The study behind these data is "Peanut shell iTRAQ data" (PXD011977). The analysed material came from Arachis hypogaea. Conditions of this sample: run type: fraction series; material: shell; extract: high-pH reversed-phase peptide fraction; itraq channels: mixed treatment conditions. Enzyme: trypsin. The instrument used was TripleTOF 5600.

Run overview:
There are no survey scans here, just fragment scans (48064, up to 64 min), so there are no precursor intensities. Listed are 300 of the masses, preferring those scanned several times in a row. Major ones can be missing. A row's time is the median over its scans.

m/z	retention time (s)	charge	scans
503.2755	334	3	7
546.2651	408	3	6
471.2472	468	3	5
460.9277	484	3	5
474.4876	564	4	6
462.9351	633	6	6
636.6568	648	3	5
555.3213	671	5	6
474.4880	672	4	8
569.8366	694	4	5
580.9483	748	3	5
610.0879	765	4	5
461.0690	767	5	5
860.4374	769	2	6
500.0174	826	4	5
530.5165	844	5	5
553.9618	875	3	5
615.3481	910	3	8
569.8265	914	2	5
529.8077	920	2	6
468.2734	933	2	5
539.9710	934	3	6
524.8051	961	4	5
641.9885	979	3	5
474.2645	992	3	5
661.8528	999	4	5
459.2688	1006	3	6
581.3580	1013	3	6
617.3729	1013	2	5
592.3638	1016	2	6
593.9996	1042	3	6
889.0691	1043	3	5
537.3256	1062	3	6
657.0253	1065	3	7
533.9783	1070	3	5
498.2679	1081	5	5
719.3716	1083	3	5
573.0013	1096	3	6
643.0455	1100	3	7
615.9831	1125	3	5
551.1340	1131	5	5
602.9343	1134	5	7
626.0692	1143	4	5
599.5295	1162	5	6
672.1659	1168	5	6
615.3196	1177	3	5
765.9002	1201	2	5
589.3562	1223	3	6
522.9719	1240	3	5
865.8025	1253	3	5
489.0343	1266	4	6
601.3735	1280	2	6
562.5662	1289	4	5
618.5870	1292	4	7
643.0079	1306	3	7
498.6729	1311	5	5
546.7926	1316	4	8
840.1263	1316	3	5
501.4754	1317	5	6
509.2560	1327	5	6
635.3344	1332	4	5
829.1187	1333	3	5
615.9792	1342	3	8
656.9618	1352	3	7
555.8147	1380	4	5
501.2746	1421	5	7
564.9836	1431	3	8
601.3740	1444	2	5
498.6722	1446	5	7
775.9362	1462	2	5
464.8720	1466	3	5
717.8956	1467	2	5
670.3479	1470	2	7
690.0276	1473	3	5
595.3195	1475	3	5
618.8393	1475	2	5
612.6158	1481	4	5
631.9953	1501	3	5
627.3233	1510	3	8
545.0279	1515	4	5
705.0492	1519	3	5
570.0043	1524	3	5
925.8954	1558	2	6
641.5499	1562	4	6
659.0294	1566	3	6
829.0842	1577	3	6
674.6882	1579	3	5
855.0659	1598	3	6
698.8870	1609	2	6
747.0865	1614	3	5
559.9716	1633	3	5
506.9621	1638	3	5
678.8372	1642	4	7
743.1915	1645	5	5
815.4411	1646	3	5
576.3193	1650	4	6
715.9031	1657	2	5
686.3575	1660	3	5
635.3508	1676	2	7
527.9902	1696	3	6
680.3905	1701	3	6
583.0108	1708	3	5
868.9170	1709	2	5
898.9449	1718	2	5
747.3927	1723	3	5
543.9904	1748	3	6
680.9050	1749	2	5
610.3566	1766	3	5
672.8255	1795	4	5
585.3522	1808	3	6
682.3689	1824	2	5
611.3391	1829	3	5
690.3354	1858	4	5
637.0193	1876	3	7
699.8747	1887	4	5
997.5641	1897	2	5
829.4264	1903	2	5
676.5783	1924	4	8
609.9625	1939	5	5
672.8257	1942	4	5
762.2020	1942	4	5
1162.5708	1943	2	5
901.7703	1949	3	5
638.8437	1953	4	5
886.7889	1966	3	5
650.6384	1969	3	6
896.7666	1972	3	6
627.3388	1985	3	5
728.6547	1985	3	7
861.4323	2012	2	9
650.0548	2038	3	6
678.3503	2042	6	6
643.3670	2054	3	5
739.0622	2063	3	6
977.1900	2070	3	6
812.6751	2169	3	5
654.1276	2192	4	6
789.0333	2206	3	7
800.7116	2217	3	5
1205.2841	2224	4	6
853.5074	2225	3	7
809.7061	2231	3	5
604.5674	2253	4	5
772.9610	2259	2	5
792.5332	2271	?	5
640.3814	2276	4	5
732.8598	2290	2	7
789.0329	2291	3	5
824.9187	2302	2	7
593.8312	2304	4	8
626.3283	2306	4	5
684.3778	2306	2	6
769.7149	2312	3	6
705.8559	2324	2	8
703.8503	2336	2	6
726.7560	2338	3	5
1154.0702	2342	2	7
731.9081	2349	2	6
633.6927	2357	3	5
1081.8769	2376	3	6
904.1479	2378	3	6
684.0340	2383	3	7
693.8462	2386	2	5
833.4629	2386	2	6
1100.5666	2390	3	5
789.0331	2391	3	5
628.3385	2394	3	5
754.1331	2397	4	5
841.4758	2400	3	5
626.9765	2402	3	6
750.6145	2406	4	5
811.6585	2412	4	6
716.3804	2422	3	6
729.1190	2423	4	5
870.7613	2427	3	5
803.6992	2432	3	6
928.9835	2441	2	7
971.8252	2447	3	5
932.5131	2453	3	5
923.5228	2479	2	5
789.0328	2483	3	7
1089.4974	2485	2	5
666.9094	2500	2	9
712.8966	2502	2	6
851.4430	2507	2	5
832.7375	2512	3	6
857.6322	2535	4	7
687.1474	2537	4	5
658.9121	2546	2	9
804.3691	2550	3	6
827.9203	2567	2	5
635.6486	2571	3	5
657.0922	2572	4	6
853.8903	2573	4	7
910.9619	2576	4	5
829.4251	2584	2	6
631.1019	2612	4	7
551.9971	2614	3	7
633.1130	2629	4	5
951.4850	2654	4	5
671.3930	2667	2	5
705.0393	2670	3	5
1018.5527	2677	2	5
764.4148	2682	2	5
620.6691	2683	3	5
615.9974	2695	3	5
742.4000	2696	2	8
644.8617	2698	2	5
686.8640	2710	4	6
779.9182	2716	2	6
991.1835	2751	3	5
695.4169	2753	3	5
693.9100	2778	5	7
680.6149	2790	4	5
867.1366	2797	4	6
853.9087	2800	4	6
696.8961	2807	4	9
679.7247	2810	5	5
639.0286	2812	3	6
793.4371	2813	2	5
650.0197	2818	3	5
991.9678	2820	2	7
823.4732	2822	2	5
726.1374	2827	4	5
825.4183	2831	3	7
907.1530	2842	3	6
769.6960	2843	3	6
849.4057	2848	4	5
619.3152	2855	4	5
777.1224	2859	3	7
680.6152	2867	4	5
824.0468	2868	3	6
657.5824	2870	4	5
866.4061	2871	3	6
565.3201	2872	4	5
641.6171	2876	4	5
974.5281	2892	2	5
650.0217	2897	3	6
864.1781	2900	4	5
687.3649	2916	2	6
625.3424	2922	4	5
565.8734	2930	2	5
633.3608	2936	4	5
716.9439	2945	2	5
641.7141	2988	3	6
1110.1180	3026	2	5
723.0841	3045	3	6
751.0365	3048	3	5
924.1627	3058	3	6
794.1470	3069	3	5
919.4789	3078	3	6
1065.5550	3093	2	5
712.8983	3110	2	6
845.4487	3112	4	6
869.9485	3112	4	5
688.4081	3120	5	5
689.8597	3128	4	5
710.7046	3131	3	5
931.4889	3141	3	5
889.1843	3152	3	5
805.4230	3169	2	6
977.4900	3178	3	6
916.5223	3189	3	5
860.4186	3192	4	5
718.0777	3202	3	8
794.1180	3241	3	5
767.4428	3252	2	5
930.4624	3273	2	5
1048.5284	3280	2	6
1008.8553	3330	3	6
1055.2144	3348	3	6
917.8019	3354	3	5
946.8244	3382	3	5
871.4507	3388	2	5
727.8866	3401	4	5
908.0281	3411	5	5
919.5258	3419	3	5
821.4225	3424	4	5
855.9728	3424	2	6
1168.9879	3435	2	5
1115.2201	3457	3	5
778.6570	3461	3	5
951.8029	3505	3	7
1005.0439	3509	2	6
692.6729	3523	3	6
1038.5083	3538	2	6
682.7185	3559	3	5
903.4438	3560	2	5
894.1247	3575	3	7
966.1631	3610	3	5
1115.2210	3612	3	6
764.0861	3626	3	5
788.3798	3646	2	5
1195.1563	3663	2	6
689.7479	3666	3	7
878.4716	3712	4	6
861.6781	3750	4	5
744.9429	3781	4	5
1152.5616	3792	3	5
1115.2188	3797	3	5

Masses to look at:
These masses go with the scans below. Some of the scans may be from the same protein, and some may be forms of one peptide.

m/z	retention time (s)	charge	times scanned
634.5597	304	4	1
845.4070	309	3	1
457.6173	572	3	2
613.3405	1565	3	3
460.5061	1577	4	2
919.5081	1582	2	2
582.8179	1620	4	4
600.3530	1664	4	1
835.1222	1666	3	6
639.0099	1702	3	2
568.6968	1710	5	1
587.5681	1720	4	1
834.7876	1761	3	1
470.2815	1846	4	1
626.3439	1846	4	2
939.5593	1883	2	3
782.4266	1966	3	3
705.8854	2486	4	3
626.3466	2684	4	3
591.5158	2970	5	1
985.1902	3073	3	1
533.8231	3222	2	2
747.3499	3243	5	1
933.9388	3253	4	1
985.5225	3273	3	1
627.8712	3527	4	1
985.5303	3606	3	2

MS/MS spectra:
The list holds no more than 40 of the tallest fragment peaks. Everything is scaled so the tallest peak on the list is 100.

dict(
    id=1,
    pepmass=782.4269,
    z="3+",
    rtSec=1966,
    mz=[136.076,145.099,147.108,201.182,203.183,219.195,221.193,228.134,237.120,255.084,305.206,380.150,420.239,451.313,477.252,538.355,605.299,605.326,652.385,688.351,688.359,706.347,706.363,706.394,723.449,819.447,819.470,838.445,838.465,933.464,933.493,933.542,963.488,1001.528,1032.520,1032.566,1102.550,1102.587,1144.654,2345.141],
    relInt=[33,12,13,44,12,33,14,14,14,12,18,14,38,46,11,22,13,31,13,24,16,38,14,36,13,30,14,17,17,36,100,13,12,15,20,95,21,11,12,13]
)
Labelled peaks: 136.076 is Y immonium, 451.313 is y1, 538.355 is y2, 652.385 is y3, 688.359 is b4-NH3, 706.394 is y4-NH3, 838.465 is y5, 1001.528 is y6, 1102.550 is y7, 1144.654 is b8
Putative IDs:
1) [iTRAQ8plex]-NGQTLNVLVTYDANSK[iTRAQ8plex] - strong
Source protein: Mannose/glucose-binding lectin (B4UWC8)

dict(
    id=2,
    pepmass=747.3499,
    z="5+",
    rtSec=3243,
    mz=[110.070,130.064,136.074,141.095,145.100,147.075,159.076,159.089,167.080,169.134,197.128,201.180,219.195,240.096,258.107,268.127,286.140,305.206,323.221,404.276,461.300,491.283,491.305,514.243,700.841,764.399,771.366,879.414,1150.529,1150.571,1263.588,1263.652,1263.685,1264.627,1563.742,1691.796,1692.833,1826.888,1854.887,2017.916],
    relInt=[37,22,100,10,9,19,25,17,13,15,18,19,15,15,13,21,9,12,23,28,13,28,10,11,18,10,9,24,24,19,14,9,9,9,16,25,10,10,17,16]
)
Labelled peaks: 110.070 is H immonium, 136.074 is Y immonium, 147.075 is y2, 159.076 is TG internal, 159.089 is W immonium, 169.134 is PV-CO internal, 197.128 is PV internal, 240.096 is EQ-H2O internal, 258.107 is EQ internal, 286.140 is GDL internal, 491.283 is b1, 700.841 is b10^2, 764.399 is b4, 879.414 is b5, 1150.529 is b8, 1563.742 is b11, 1691.796 is b12, 1854.887 is b13, 2017.916 is b14
Putative IDs:
1) [iTRAQ8plex]-WTGDDVGDLHYQYYPVVPSTVEQEMAEATGA - strong
Source protein: proteasome endopeptidase complex (Ahy_A08g041240, A0A445C227)

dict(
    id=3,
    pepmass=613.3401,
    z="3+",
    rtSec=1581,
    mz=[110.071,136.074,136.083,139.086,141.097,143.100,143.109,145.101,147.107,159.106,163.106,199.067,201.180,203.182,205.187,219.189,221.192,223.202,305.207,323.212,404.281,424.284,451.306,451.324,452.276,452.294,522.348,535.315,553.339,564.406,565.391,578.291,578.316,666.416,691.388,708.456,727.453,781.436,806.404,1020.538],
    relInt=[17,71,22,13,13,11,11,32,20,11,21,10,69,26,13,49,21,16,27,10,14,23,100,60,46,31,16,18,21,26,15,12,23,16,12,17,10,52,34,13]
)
Labelled peaks: 136.074 is Y immonium, 424.284 is a1, 451.324 is y1, 452.276 is b1, 535.315 is b2-H2O, 553.339 is b2, 564.406 is y2, 578.291 is y7-NH3^2, 666.416 is b3, 727.453 is y3, 781.436 is b4
Putative IDs:
1) [iTRAQ8plex]-FTLDESNYIK[iTRAQ8plex] - very strong
Source protein: Acireductone dioxygenase (Ahy_B09g100162, A0A444XVW9)

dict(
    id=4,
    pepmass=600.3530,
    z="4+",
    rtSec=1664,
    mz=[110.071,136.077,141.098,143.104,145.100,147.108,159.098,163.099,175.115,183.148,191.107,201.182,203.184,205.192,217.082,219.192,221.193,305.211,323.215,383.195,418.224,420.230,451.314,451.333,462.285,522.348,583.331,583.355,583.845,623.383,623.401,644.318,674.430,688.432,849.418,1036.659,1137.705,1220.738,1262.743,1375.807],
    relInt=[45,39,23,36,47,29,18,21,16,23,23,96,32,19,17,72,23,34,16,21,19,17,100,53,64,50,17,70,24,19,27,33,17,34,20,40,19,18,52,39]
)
Labelled peaks: 305.211 is cleaved tag, 451.314 is y1, 462.285 is b3^2, 522.348 is y2, 583.355 is b5^2, 623.401 is y3, 688.432 is b7^2, 1036.659 is b4, 1262.743 is b6, 1375.807 is b7
Putative IDs:
1) [iTRAQ8plex]-K[iTRAQ8plex]GELEPLLSEATAK[iTRAQ8plex] - strong
Source protein: Electron transporter/thiol-disulfide exchange intermediate protein (Ahy_B02g058964, B4UW61)

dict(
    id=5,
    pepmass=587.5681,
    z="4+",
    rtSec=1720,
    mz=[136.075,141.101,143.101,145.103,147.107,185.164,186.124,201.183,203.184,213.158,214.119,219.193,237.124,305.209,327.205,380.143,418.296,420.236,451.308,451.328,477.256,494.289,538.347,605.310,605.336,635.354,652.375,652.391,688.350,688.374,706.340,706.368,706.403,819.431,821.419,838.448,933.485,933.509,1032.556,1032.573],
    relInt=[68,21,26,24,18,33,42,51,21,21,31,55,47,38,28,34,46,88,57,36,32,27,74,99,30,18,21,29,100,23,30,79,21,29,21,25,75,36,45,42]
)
Labelled peaks: 136.075 is Y immonium, 185.164 is VL-CO internal, 186.124 is NV-CO internal, 213.158 is VL internal, 214.119 is NV internal, 305.209 is cleaved tag, 380.143 is TYD internal, 420.236 is b1, 451.308 is y1, 477.256 is b2, 538.347 is y2, 605.310 is b3, 635.354 is y3-NH3, 652.391 is y3, 688.350 is b4-H2O, 706.368 is b4, 706.403 is y4-NH3, 819.431 is b5, 821.419 is y5-NH3, 838.448 is y5, 933.485 is b6, 1032.556 is b7
Putative IDs:
1) [iTRAQ8plex]-N[Deamidated]GQTLNVLVTYDANSK[iTRAQ8plex] selected as M+1 - moderate
2) [iTRAQ8plex]-DGQTLNVLVTYDANSK[iTRAQ8plex] selected as M+1 - very weak
Source protein: Mannose/glucose-binding lectin (B4UWC8), if the peptide is right

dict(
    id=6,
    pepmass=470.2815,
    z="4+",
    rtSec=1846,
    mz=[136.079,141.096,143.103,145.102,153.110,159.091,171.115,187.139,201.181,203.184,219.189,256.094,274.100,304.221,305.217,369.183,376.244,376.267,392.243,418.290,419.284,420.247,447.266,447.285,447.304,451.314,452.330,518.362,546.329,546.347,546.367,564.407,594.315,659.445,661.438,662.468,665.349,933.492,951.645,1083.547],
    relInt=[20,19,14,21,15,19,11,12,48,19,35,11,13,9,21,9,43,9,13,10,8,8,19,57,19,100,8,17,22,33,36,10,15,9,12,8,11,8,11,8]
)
Labelled peaks: 274.100 is GDT internal, 376.244 is b1, 419.284 is a2, 447.285 is b2, 451.314 is y1, 518.362 is a3, 546.347 is b3, 564.407 is y2, 659.445 is b4, 661.438 is y3
Putative IDs:
1) [iTRAQ8plex]-AAVIGDTIGDPLK[iTRAQ8plex] - very strong
Source protein: H(+)-exporting diphosphatase (Ahy_A09g046664, A0A445BQJ6)

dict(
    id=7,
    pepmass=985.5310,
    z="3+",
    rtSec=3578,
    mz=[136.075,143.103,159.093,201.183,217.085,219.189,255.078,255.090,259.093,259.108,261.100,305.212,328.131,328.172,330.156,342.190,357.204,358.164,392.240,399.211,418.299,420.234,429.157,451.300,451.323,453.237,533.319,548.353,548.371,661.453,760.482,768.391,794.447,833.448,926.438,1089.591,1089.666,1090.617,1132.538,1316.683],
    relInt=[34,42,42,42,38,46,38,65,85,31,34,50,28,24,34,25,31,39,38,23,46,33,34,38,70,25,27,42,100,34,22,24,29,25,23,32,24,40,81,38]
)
Labelled peaks: 305.212 is cleaved tag, 392.240 is b1, 451.323 is y1, 548.371 is y2, 661.453 is y3, 1132.538 is b9, 1316.683 is b11
Putative IDs:
1) [iTRAQ8plex]-SPN[Deamidated]DIGADGIAFFIAAPDSQIPK[iTRAQ8plex] selected as M+1 - weak
Source protein: Mannose/glucose-binding lectin (B4UWC8), if the peptide is right

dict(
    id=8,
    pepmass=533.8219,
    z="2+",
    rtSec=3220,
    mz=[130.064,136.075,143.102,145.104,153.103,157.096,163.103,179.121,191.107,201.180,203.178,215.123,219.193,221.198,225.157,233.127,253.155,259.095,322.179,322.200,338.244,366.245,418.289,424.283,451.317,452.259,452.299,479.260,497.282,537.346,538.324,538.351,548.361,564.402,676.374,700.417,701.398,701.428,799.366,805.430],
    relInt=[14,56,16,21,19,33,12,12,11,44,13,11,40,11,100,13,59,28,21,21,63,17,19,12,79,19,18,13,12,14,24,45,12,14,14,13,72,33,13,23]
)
Labelled peaks: nothing assigned
Putative IDs: no confident match

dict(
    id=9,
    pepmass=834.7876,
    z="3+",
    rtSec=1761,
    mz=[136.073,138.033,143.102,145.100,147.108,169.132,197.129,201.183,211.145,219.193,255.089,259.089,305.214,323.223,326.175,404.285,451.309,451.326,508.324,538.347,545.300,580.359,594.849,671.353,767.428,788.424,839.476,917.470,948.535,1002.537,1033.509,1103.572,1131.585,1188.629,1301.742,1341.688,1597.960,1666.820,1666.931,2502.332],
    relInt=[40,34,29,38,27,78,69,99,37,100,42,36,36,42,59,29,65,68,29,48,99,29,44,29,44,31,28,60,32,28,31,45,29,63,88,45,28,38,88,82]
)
Labelled peaks: 136.073 is Y immonium, 305.214 is cleaved tag, 451.326 is y1, 538.347 is y2, 545.300 is b7^2, 917.470 is b14-NH3^2, 1301.742 is b9
Putative IDs:
1) [iTRAQ8plex]-RDGQTLNVLVTYDANSK[iTRAQ8plex] - very weak
Source protein: Legume lectin domain-containing protein (Ahy_A09g041438, A0A445BCR7), if the peptide is right

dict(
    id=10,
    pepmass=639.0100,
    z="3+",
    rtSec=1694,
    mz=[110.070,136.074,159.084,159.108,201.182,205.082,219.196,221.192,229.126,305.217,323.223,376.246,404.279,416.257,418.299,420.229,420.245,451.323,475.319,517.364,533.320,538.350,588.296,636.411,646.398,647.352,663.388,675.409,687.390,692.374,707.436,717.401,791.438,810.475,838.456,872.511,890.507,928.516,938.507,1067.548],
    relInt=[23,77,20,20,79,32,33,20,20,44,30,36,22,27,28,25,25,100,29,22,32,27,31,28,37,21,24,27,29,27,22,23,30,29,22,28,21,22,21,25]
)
Labelled peaks: 305.217 is cleaved tag, 418.299 is b1, 451.323 is y1, 533.320 is b2, 538.350 is y2, 872.511 is b5-H2O, 890.507 is b5
Putative IDs:
1) [iTRAQ8plex]-LDSRNC[Carbamidomethyl]PETSK[iTRAQ8plex] - moderate
Source protein: Uncharacterized protein (Ahy_A10g049456, A0A445B769), if the peptide is right

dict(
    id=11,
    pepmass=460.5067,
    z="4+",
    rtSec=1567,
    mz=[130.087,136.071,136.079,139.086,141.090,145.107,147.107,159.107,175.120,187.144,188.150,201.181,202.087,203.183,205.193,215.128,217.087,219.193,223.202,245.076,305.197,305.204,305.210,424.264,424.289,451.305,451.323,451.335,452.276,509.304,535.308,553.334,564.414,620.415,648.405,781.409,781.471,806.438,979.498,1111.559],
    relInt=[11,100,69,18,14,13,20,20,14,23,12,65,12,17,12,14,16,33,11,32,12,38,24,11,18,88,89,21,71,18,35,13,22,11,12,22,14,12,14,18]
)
Labelled peaks: 424.289 is a1, 451.323 is y1, 452.276 is b1, 535.308 is b2-H2O, 553.334 is b2, 648.405 is b3-H2O, 979.498 is b6-H2O, 1111.559 is b7
Putative IDs:
1) [iTRAQ8plex]-FTLDESNYIK[iTRAQ8plex] selected as M+1 - weak
2) [iTRAQ8plex]-FTLDESN[Deamidated]YIK[iTRAQ8plex] - very weak
The extra dalton could be deamidation or an isotope peak.
Source protein: Acireductone dioxygenase (Ahy_B09g100162, A0A444XVW9), if the peptide is right

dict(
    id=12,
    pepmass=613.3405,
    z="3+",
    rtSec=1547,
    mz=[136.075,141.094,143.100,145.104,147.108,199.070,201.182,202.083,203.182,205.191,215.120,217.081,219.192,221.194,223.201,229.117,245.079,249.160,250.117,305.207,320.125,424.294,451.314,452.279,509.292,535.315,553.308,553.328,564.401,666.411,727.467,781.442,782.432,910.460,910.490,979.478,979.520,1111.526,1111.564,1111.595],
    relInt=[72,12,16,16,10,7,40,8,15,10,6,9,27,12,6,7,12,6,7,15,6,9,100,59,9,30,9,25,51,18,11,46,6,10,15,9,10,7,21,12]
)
Same precursor as scan 3. Shared peaks include that scan's b1, b2, b3, b4, y1, y2 and y3.
Labelled peaks: 136.075 is Y immonium, 199.070 is ES-H2O internal, 202.083 is SN internal, 217.081 is ES internal, 229.117 is LD internal, 245.079 is DE internal, 424.294 is a1, 451.314 is y1, 452.279 is b1, 535.315 is b2-H2O, 553.328 is b2, 564.401 is y2, 666.411 is b3, 727.467 is y3, 781.442 is b4, 910.490 is b5, 979.520 is b6-H2O, 1111.564 is b7
Putative IDs:
1) [iTRAQ8plex]-FTLDESNYIK[iTRAQ8plex] - very strong
Source protein: Acireductone dioxygenase (Ahy_B09g100162, A0A444XVW9)

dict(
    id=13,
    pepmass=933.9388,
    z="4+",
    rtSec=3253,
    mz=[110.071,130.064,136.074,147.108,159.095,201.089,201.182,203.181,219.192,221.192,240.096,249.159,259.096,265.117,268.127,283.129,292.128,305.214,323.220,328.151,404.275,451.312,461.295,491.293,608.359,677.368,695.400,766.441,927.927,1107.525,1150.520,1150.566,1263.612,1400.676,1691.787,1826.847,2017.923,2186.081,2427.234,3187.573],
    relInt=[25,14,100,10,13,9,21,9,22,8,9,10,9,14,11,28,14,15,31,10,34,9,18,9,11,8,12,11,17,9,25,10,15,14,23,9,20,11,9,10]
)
Same neutral mass as scan 2, in a different charge state and at about the same time. The peaks in common include scan 2's b1, b8, b12 and b14.
Labelled peaks: 110.071 is H immonium, 136.074 is Y immonium, 159.095 is W immonium, 292.128 is YQ internal, 305.214 is cleaved tag, 491.293 is b1, 927.927 is b13^2, 1107.525 is b16^2, 1150.520 is b8, 1263.612 is b9, 1400.676 is b10, 1691.787 is b12, 2017.923 is b14
Putative IDs:
1) [iTRAQ8plex]-WTGDDVGDLHYQYYPVVPSTVEQEMAEATGA - strong
Source protein: proteasome endopeptidase complex (Ahy_A08g041240, A0A445C227)

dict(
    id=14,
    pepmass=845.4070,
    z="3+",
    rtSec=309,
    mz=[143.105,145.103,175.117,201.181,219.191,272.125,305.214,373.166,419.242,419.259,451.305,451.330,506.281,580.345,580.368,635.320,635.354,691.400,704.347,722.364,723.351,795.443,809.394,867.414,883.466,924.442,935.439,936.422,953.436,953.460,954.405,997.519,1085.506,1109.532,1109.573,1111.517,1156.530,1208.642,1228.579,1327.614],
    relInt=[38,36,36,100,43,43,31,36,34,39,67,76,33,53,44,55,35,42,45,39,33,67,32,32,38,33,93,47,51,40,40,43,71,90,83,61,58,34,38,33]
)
Labelled peaks: 272.125 is GVD internal, 419.259 is b1, 506.281 is b2, 580.368 is y2, 635.320 is b3, 691.400 is y3-NH3, 704.347 is b4-H2O, 722.364 is b4, 795.443 is y4, 809.394 is b5, 935.439 is b7-H2O, 936.422 is b7-NH3, 953.436 is b7, 1109.532 is b9
Putative IDs:
1) [iTRAQ8plex]-NSESSGSVGVDTNNSSQEK[iTRAQ8plex] - strong
Source protein: Phosphoribosylamine--glycine ligase (Ahy_A02g005670, A0A445E7J0)

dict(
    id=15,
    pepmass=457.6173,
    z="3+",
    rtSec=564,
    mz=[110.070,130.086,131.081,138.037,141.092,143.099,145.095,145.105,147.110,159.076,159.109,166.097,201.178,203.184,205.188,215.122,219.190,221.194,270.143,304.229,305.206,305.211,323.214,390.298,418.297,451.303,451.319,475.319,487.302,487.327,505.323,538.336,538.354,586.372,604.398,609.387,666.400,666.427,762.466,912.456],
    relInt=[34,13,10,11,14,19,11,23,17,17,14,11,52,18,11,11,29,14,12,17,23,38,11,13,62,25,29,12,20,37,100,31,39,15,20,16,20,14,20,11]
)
Labelled peaks: 305.211 is cleaved tag, 390.298 is a1, 418.297 is b1, 451.319 is y1, 505.323 is b2, 538.354 is y2, 604.398 is b3, 609.387 is y3, 666.400 is y4, 762.466 is b5
Putative IDs:
1) [iTRAQ8plex]-ISVTGASK[iTRAQ8plex] - very strong
Source protein: proteasome endopeptidase complex (Ahy_A08g041240, A0A445C227)

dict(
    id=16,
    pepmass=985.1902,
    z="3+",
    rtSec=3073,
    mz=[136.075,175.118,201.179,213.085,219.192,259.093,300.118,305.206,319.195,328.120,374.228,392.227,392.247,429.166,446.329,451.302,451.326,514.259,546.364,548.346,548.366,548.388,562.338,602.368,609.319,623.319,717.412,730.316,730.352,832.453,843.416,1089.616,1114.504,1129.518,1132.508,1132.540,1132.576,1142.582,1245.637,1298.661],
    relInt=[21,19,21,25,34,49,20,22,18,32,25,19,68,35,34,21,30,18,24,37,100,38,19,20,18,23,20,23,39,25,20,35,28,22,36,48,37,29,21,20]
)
Labelled peaks: 392.247 is b1, 451.326 is y1, 548.366 is y2, 832.453 is b5, 1132.540 is b9, 1245.637 is b10, 1298.661 is b11-H2O
Putative IDs:
1) [iTRAQ8plex]-SPN[Deamidated]DIGADGIAFFIAAPDSQIPK[iTRAQ8plex] - weak
Source protein: Mannose/glucose-binding lectin (B4UWC8), if the peptide is right

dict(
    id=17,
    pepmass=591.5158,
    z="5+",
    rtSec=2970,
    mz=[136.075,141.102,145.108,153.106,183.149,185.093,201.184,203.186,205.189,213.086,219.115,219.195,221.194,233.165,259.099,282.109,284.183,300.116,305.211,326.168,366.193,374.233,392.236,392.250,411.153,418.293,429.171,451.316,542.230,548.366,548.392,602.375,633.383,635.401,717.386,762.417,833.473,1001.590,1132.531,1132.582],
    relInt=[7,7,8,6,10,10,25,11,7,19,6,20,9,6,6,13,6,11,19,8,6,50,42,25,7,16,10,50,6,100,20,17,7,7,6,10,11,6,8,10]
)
Labelled peaks: 282.109 is PDS-H2O internal, 300.116 is PDS internal, 305.211 is cleaved tag, 326.168 is PID internal, 392.250 is b1, 451.316 is y1, 548.366 is y2, 602.375 is b3
Putative IDs:
1) [iTRAQ8plex]-SPIDNGADGIAFFIAAPDSEIPK[iTRAQ8plex] - weak
Source protein: Alpha-methyl-mannoside-specific lectin (Q70DJ5), if the peptide is right

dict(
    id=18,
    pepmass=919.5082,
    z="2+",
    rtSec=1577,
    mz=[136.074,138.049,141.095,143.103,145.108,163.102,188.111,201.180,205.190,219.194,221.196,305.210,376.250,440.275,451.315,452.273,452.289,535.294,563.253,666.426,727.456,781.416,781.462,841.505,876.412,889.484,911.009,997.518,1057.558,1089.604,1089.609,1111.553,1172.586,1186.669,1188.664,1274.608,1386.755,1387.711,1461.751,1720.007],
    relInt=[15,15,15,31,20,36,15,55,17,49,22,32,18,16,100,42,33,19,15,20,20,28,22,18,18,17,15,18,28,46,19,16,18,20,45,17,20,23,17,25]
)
The same neutral mass as scan 12, at another charge. Shared peaks include scan 12's b1, b7, y1 and y3.
Labelled peaks: 136.074 is Y immonium, 305.210 is cleaved tag, 451.315 is y1, 452.289 is b1, 727.456 is y3, 841.505 is y4, 911.009 is precursor-NH3^2, 997.518 is b6, 1111.553 is b7, 1274.608 is b8, 1386.755 is y9, 1387.711 is b9
Putative IDs:
1) [iTRAQ8plex]-FTLDESNYIK[iTRAQ8plex] - very strong
Source protein: Acireductone dioxygenase (Ahy_B09g100162, A0A444XVW9)

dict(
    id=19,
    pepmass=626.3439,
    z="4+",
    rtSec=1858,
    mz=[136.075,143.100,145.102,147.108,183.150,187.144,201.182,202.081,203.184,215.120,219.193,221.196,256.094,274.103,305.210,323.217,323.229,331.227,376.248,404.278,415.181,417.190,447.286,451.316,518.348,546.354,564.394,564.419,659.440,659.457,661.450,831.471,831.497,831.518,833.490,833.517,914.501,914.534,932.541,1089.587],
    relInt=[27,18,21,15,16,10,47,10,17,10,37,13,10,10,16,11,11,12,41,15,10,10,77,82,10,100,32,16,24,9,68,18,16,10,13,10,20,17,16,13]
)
Labelled peaks: 136.075 is Y immonium, 451.316 is y1, 1089.587 is b7
Putative IDs:
1) [iTRAQ8plex]-RN[Deamidated]GQTLNVLVTYDANSK[iTRAQ8plex] - very weak
2) [iTRAQ8plex]-VDC[Carbamidomethyl]LC[Carbamidomethyl]HHGLIRSDALK[iTRAQ8plex] - very weak
3) [iTRAQ8plex]-RNGQTLN[Deamidated]VLVTYDANSK[iTRAQ8plex] - very weak
Source protein: Mannose/glucose-binding lectin (B4UWC8), if the peptide is right

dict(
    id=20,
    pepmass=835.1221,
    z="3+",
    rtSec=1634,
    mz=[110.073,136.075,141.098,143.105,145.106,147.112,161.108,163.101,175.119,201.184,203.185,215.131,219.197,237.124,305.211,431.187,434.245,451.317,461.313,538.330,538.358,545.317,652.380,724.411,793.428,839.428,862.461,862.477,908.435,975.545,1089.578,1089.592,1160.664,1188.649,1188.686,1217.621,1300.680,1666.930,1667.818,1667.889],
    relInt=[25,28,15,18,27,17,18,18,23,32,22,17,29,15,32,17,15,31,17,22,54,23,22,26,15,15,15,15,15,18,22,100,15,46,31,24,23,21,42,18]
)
Labelled peaks: 136.075 is Y immonium, 305.211 is cleaved tag, 451.317 is y1, 461.313 is b1, 538.358 is y2, 724.411 is y4, 839.428 is y5, 862.461 is b5, 975.545 is b6, 1089.592 is b7, 1160.664 is a8, 1188.649 is b8
Putative IDs:
1) [iTRAQ8plex]-RN[Deamidated]GQTLNVLVTYDAN[Deamidated]SK[iTRAQ8plex] - strong
2) [iTRAQ8plex]-RNGQ[Deamidated]TLNVLVTYDAN[Deamidated]SK[iTRAQ8plex] - very weak
The site of the modification is ambiguous.
Source protein: Mannose/glucose-binding lectin (B4UWC8)

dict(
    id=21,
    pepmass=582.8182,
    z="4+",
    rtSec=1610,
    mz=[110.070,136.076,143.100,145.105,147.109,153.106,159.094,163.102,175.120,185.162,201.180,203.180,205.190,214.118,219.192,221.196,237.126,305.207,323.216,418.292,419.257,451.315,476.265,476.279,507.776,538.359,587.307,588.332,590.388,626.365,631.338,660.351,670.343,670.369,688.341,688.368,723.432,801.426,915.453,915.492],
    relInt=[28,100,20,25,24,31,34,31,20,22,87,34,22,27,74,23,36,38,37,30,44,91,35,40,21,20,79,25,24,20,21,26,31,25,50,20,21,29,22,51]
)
Labelled peaks: 136.076 is Y immonium, 419.257 is b1, 451.315 is y1, 476.279 is b2, 538.359 is y2, 587.307 is b3, 670.343 is b4-H2O, 688.368 is b4, 723.432 is y4, 801.426 is b5, 915.492 is b6
Putative IDs:
1) [iTRAQ8plex]-NGQ[Ammonia-loss]TLNVLVTYDANSK[iTRAQ8plex] - moderate
Source protein: Mannose/glucose-binding lectin (B4UWC8), if the peptide is right

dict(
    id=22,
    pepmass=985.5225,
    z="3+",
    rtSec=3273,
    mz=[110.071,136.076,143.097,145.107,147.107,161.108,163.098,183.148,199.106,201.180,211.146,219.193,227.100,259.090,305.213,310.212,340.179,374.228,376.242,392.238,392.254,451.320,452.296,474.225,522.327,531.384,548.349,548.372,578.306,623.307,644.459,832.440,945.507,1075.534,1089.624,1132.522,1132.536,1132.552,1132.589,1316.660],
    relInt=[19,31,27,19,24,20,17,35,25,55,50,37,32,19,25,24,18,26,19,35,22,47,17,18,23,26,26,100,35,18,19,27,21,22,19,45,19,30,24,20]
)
Labelled peaks: 305.213 is cleaved tag, 392.238 is b1, 451.320 is y1, 548.372 is y2, 832.440 is b5, 1075.534 is b8, 1089.624 is y7, 1132.536 is b9, 1316.660 is b11
Putative IDs:
1) [iTRAQ8plex]-SPN[Deamidated]DIGADGIAFFIAAPDSQ[Deamidated]IPK[iTRAQ8plex] - moderate
2) [iTRAQ8plex]-SPN[Deamidated]DIGADGIAFFIAAPDSQIPK[iTRAQ8plex] selected as M+1 - very weak
The extra dalton could be deamidation or an isotope peak.
Source protein: Mannose/glucose-binding lectin (B4UWC8), if the peptide is right

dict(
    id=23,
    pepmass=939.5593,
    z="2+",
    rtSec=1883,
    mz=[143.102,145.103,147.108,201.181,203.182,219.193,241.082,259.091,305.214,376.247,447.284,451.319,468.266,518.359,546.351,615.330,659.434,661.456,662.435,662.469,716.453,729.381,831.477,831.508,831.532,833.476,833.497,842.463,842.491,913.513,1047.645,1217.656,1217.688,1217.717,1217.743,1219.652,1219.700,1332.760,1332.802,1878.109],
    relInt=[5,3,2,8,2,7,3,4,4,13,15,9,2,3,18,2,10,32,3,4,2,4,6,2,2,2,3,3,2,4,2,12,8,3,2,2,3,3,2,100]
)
Same neutral mass as scan 6, at another charge. Recurring here: scan 6's b1, b2, b3, b4 and y1.
Labelled peaks: 376.247 is b1, 447.284 is b2, 451.319 is y1, 518.359 is a3, 546.351 is b3, 659.434 is b4, 661.456 is y3, 716.453 is b5, 831.477 is b6, 833.497 is y5, 1047.645 is y7, 1217.656 is b10, 1219.652 is y9, 1332.760 is y10, 1878.109 is precursor
Putative IDs:
1) [iTRAQ8plex]-AAVIGDTIGDPLK[iTRAQ8plex] - very strong
Source protein: H(+)-exporting diphosphatase (Ahy_A09g046664, A0A445BQJ6)

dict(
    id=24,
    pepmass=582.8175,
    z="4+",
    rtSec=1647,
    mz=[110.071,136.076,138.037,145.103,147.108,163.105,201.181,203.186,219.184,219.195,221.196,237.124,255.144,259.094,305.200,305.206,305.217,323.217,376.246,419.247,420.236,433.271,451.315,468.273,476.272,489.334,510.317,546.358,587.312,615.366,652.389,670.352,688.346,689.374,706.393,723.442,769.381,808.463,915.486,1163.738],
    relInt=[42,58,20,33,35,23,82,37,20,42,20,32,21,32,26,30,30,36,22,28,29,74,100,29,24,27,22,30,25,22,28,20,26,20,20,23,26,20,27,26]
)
Labelled peaks: 136.076 is Y immonium, 419.247 is b1, 451.315 is y1, 476.272 is b2, 587.312 is b3, 652.389 is y3, 670.352 is b4-H2O, 688.346 is b4, 706.393 is y4-NH3, 723.442 is y4, 915.486 is b6
Putative IDs:
1) [iTRAQ8plex]-NGQ[Ammonia-loss]TLNVLVTYDANSK[iTRAQ8plex] - moderate
Source protein: Mannose/glucose-binding lectin (B4UWC8), if the peptide is right

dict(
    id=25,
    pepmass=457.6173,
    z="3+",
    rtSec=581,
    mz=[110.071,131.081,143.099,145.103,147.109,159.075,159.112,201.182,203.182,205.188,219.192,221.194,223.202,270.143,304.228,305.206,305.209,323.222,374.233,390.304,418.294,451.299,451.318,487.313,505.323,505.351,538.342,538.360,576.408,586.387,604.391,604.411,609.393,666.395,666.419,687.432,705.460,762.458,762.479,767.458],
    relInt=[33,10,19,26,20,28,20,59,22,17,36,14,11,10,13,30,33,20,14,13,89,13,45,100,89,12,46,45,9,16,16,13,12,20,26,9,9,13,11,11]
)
The same precursor as scan 15 and at about the same time. Recurring here: that scan's b1, b2, b3, b5, y1, y2 and y3.
Labelled peaks: 131.081 is TG-CO internal, 159.075 is TG internal, 305.209 is cleaved tag, 390.304 is a1, 418.294 is b1, 451.318 is y1, 487.313 is b2-H2O, 505.323 is b2, 538.342 is y2, 576.408 is a3, 586.387 is b3-H2O, 604.391 is b3, 609.393 is y3, 666.419 is y4, 687.432 is b4-H2O, 762.458 is b5, 767.458 is y5
Putative IDs:
1) [iTRAQ8plex]-ISVTGASK[iTRAQ8plex] - very strong
Source protein: proteasome endopeptidase complex (Ahy_A08g041240, A0A445C227)

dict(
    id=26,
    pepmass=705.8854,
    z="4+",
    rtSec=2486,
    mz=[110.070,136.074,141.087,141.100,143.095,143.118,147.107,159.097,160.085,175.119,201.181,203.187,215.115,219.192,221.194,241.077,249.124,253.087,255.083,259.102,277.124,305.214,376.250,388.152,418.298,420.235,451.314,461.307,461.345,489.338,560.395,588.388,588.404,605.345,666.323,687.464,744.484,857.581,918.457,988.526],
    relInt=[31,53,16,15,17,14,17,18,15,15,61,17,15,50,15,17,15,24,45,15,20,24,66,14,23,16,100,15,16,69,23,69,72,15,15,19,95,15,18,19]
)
Labelled peaks: 110.070 is H immonium, 305.214 is cleaved tag, 376.250 is b1, 451.314 is y1, 461.345 is a2, 489.338 is b2, 588.404 is b3, 687.464 is b4, 744.484 is b5, 857.581 is b6, 918.457 is y13^2, 988.526 is y6
Putative IDs:
1) [iTRAQ8plex]-ALVVGIQFEEVDLDHDDAVK[iTRAQ8plex] - strong
Source protein: EF-hand domain-containing protein (Ahy_A07g037291, A0A445CID3)

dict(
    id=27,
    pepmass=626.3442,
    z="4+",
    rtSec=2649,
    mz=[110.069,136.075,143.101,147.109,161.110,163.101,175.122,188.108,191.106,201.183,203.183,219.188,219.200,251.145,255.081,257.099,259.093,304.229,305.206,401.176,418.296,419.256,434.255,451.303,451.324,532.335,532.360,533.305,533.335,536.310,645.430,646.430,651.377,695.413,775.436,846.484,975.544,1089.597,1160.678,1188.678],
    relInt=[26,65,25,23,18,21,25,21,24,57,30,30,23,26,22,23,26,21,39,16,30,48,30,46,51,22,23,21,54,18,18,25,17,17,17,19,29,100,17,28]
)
Labelled peaks: 136.075 is Y immonium, 451.324 is y1, 651.377 is b9^2, 975.544 is b6, 1089.597 is b7, 1188.678 is b8
Putative IDs:
1) [iTRAQ8plex]-RDGQTLNVLVTYDANSK[iTRAQ8plex] - weak
Source protein: Legume lectin domain-containing protein (Ahy_A09g041438, A0A445BCR7), if the peptide is right

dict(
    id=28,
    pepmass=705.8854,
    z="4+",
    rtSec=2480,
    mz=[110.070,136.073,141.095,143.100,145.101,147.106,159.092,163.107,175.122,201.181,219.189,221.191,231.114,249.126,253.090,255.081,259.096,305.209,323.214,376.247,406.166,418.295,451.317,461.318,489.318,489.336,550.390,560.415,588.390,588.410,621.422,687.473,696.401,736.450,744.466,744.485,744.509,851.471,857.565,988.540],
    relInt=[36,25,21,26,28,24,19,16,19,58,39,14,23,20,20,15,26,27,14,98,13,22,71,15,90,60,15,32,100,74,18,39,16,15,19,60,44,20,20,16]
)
The same precursor as scan 26 and at about the same time. Shared peaks include scan 26's b1, b2, b3, b4, b5, b6, y1 and y6.
Labelled peaks: 110.070 is H immonium, 376.247 is b1, 451.317 is y1, 489.336 is b2, 550.390 is y2, 560.415 is a3, 588.410 is b3, 621.422 is y3, 687.473 is b4, 736.450 is y4, 744.485 is b5, 851.471 is y5, 857.565 is b6, 988.540 is y6
Putative IDs:
1) [iTRAQ8plex]-ALVVGIQFEEVDLDHDDAVK[iTRAQ8plex] - very strong
Source protein: EF-hand domain-containing protein (Ahy_A07g037291, A0A445CID3)

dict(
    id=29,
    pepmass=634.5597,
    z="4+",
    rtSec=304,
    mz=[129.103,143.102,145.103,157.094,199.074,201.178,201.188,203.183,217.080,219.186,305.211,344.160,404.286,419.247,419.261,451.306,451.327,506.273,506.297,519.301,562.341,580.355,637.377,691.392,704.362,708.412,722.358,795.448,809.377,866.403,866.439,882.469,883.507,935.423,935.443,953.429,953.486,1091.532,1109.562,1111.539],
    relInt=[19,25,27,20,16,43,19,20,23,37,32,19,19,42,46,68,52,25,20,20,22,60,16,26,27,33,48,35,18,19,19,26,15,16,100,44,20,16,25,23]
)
Labelled peaks: 129.103 is VG-CO internal, 157.094 is VG internal, 217.080 is SE internal, 305.211 is cleaved tag, 419.261 is b1, 451.327 is y1, 506.297 is b2, 562.341 is y2-H2O, 580.355 is y2, 691.392 is y3-NH3, 704.362 is b4-H2O, 708.412 is y3, 722.358 is b4, 795.448 is y4, 809.377 is b5, 866.403 is b6, 882.469 is y5, 935.443 is b7-H2O, 953.429 is b7, 1091.532 is b9-H2O, 1111.539 is y7
Putative IDs:
1) [iTRAQ8plex]-NSESSGSVGVDTN[Deamidated]NSSQEK[iTRAQ8plex] - weak
2) [iTRAQ8plex]-NSESSGSVGVDTNN[Deamidated]SSQEK[iTRAQ8plex] - weak
3) [iTRAQ8plex]-NSESSGSVGVDTNNSSQEK[iTRAQ8plex] selected as M+1 - very weak
Source protein: Phosphoribosylamine--glycine ligase (Ahy_A02g005670, A0A445E7J0)

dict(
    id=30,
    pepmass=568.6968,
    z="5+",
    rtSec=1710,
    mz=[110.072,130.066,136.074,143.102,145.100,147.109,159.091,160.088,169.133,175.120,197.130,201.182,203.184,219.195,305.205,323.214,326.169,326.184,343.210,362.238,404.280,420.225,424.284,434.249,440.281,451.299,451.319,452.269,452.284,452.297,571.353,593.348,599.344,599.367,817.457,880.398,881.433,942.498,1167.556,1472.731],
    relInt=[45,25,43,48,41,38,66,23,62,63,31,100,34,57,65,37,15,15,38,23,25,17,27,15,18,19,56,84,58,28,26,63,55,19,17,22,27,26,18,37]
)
Labelled peaks: 110.072 is H immonium, 136.074 is Y immonium, 159.091 is W immonium, 175.120 is y1, 326.169 is EPV internal, 326.184 is y3-NH3, 343.210 is y3, 424.284 is a1, 452.284 is b1, 571.353 is a2, 593.348 is y5, 599.344 is b2, 942.498 is y8, 1472.731 is y12
Putative IDs:
1) [iTRAQ8plex]-FFVGEPVWTPYNRPHDHLPAR - strong
Source protein: Acireductone dioxygenase (Ahy_B09g100162, A0A444XVW9)

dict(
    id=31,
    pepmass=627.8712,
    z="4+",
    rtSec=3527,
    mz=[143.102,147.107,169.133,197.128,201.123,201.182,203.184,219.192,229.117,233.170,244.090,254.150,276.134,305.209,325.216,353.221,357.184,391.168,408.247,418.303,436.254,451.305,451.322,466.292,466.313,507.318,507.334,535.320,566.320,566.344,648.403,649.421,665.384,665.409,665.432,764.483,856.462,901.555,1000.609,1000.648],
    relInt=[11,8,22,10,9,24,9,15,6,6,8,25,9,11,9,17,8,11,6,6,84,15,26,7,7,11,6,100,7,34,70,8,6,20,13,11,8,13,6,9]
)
Labelled peaks: 169.133 is PV-CO internal, 197.128 is PV internal, 201.123 is DL-CO internal, 229.117 is DL internal, 244.090 is QD internal, 254.150 is PVG internal, 276.134 is FQ internal, 436.254 is b1, 451.322 is y1, 507.334 is a2, 535.320 is b2, 566.344 is y2, 648.403 is b3, 665.409 is y3, 764.483 is y4, 901.555 is b6, 1000.609 is b7
Putative IDs:
1) [iTRAQ8plex]-MVIPVGVLFQDLQVVDK[iTRAQ8plex] - very strong
Source protein: Protein-L-isoaspartate O-methyltransferase (Ahy_B01g054088, A0A445AT92)

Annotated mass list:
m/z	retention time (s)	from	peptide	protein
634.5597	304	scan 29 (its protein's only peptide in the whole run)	[iTRAQ8plex]-NSESSGSVGVDTN[Deamidated]NSSQEK[iTRAQ8plex] (modification uncertain)	Phosphoribosylamine--glycine ligase (A0A445E7J0) (rests on one peptide)
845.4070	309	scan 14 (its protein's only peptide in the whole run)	[iTRAQ8plex]-NSESSGSVGVDTNNSSQEK[iTRAQ8plex]	Phosphoribosylamine--glycine ligase (A0A445E7J0) (rests on one peptide)
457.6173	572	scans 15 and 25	[iTRAQ8plex]-ISVTGASK[iTRAQ8plex]	proteasome endopeptidase complex (A0A445C227)
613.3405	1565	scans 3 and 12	[iTRAQ8plex]-FTLDESNYIK[iTRAQ8plex]	Acireductone dioxygenase (A0A444XVW9)
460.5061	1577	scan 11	[iTRAQ8plex]-FTLDESNYIK[iTRAQ8plex] selected as M+1 (only a guess)	Acireductone dioxygenase (A0A444XVW9), if the peptide is right
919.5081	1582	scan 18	[iTRAQ8plex]-FTLDESNYIK[iTRAQ8plex]	Acireductone dioxygenase (A0A444XVW9)
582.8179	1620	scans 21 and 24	[iTRAQ8plex]-NGQ[Ammonia-loss]TLNVLVTYDANSK[iTRAQ8plex] (uncertain)	Mannose/glucose-binding lectin (B4UWC8), if the peptide is right
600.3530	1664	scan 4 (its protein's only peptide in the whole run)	[iTRAQ8plex]-K[iTRAQ8plex]GELEPLLSEATAK[iTRAQ8plex]	Electron transporter/thiol-disulfide exchange intermediate protein (B4UW61) (rests on one peptide)
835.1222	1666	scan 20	[iTRAQ8plex]-RN[Deamidated]GQTLNVLVTYDAN[Deamidated]SK[iTRAQ8plex] (site uncertain)	Mannose/glucose-binding lectin (B4UWC8)
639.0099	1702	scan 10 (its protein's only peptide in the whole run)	[iTRAQ8plex]-LDSRNC[Carbamidomethyl]PETSK[iTRAQ8plex] (uncertain)	Uncharacterized protein (A0A445B769), if the peptide is right (rests on one peptide)
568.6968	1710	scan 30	[iTRAQ8plex]-FFVGEPVWTPYNRPHDHLPAR	Acireductone dioxygenase (A0A444XVW9)
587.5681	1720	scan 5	[iTRAQ8plex]-N[Deamidated]GQTLNVLVTYDANSK[iTRAQ8plex] selected as M+1 (uncertain)	Mannose/glucose-binding lectin (B4UWC8), if the peptide is right
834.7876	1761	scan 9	[iTRAQ8plex]-RDGQTLNVLVTYDANSK[iTRAQ8plex] (only a guess)	Legume lectin domain-containing protein (A0A445BCR7), if the peptide is right
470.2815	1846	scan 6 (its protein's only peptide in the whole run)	[iTRAQ8plex]-AAVIGDTIGDPLK[iTRAQ8plex]	H(+)-exporting diphosphatase (A0A445BQJ6) (rests on one peptide)
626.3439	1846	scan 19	[iTRAQ8plex]-RN[Deamidated]GQTLNVLVTYDANSK[iTRAQ8plex] (only a guess)	Mannose/glucose-binding lectin (B4UWC8), if the peptide is right
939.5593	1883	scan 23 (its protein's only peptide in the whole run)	[iTRAQ8plex]-AAVIGDTIGDPLK[iTRAQ8plex]	H(+)-exporting diphosphatase (A0A445BQJ6) (rests on one peptide)
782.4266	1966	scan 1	[iTRAQ8plex]-NGQTLNVLVTYDANSK[iTRAQ8plex]	Mannose/glucose-binding lectin (B4UWC8)
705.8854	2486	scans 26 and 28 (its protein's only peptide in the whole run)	[iTRAQ8plex]-ALVVGIQFEEVDLDHDDAVK[iTRAQ8plex]	EF-hand domain-containing protein (A0A445CID3) (rests on one peptide)
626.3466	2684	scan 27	[iTRAQ8plex]-RDGQTLNVLVTYDANSK[iTRAQ8plex] (only a guess)	Legume lectin domain-containing protein (A0A445BCR7), if the peptide is right
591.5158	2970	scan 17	[iTRAQ8plex]-SPIDNGADGIAFFIAAPDSEIPK[iTRAQ8plex] (only a guess)	Alpha-methyl-mannoside-specific lectin (Q70DJ5), if the peptide is right
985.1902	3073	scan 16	[iTRAQ8plex]-SPN[Deamidated]DIGADGIAFFIAAPDSQIPK[iTRAQ8plex] (uncertain)	Mannose/glucose-binding lectin (B4UWC8), if the peptide is right
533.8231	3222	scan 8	no label	-
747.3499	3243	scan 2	[iTRAQ8plex]-WTGDDVGDLHYQYYPVVPSTVEQEMAEATGA	proteasome endopeptidase complex (A0A445C227)
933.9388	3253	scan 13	[iTRAQ8plex]-WTGDDVGDLHYQYYPVVPSTVEQEMAEATGA	proteasome endopeptidase complex (A0A445C227)
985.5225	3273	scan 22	[iTRAQ8plex]-SPN[Deamidated]DIGADGIAFFIAAPDSQ[Deamidated]IPK[iTRAQ8plex] (uncertain)	Mannose/glucose-binding lectin (B4UWC8), if the peptide is right
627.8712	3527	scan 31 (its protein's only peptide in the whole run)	[iTRAQ8plex]-MVIPVGVLFQDLQVVDK[iTRAQ8plex]	Protein-L-isoaspartate O-methyltransferase (A0A445AT92) (rests on one peptide)
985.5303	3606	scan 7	[iTRAQ8plex]-SPN[Deamidated]DIGADGIAFFIAAPDSQIPK[iTRAQ8plex] selected as M+1 (only a guess)	Mannose/glucose-binding lectin (B4UWC8), if the peptide is right

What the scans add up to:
- Scans 1 and 20: 2 peptides of Mannose/glucose-binding lectin (B4UWC8). These scans cover residues 193-209 of its 242 residues. Scans 5, 7, 16, 19, 21, 22 and 24 may belong here too.
- Scans 2, 13, 15 and 25: 2 peptides of proteasome endopeptidase complex (Ahy_A08g041240, A0A445C227). These scans cover residues 951-958 and 1064-1094 of its 1094 residues.
- Scans 3, 12, 18 and 30: 2 peptides of Acireductone dioxygenase (Ahy_B09g100162, A0A444XVW9). These scans cover residues 560-569 and 573-593 of its 614 residues. Scan 11 may belong here too.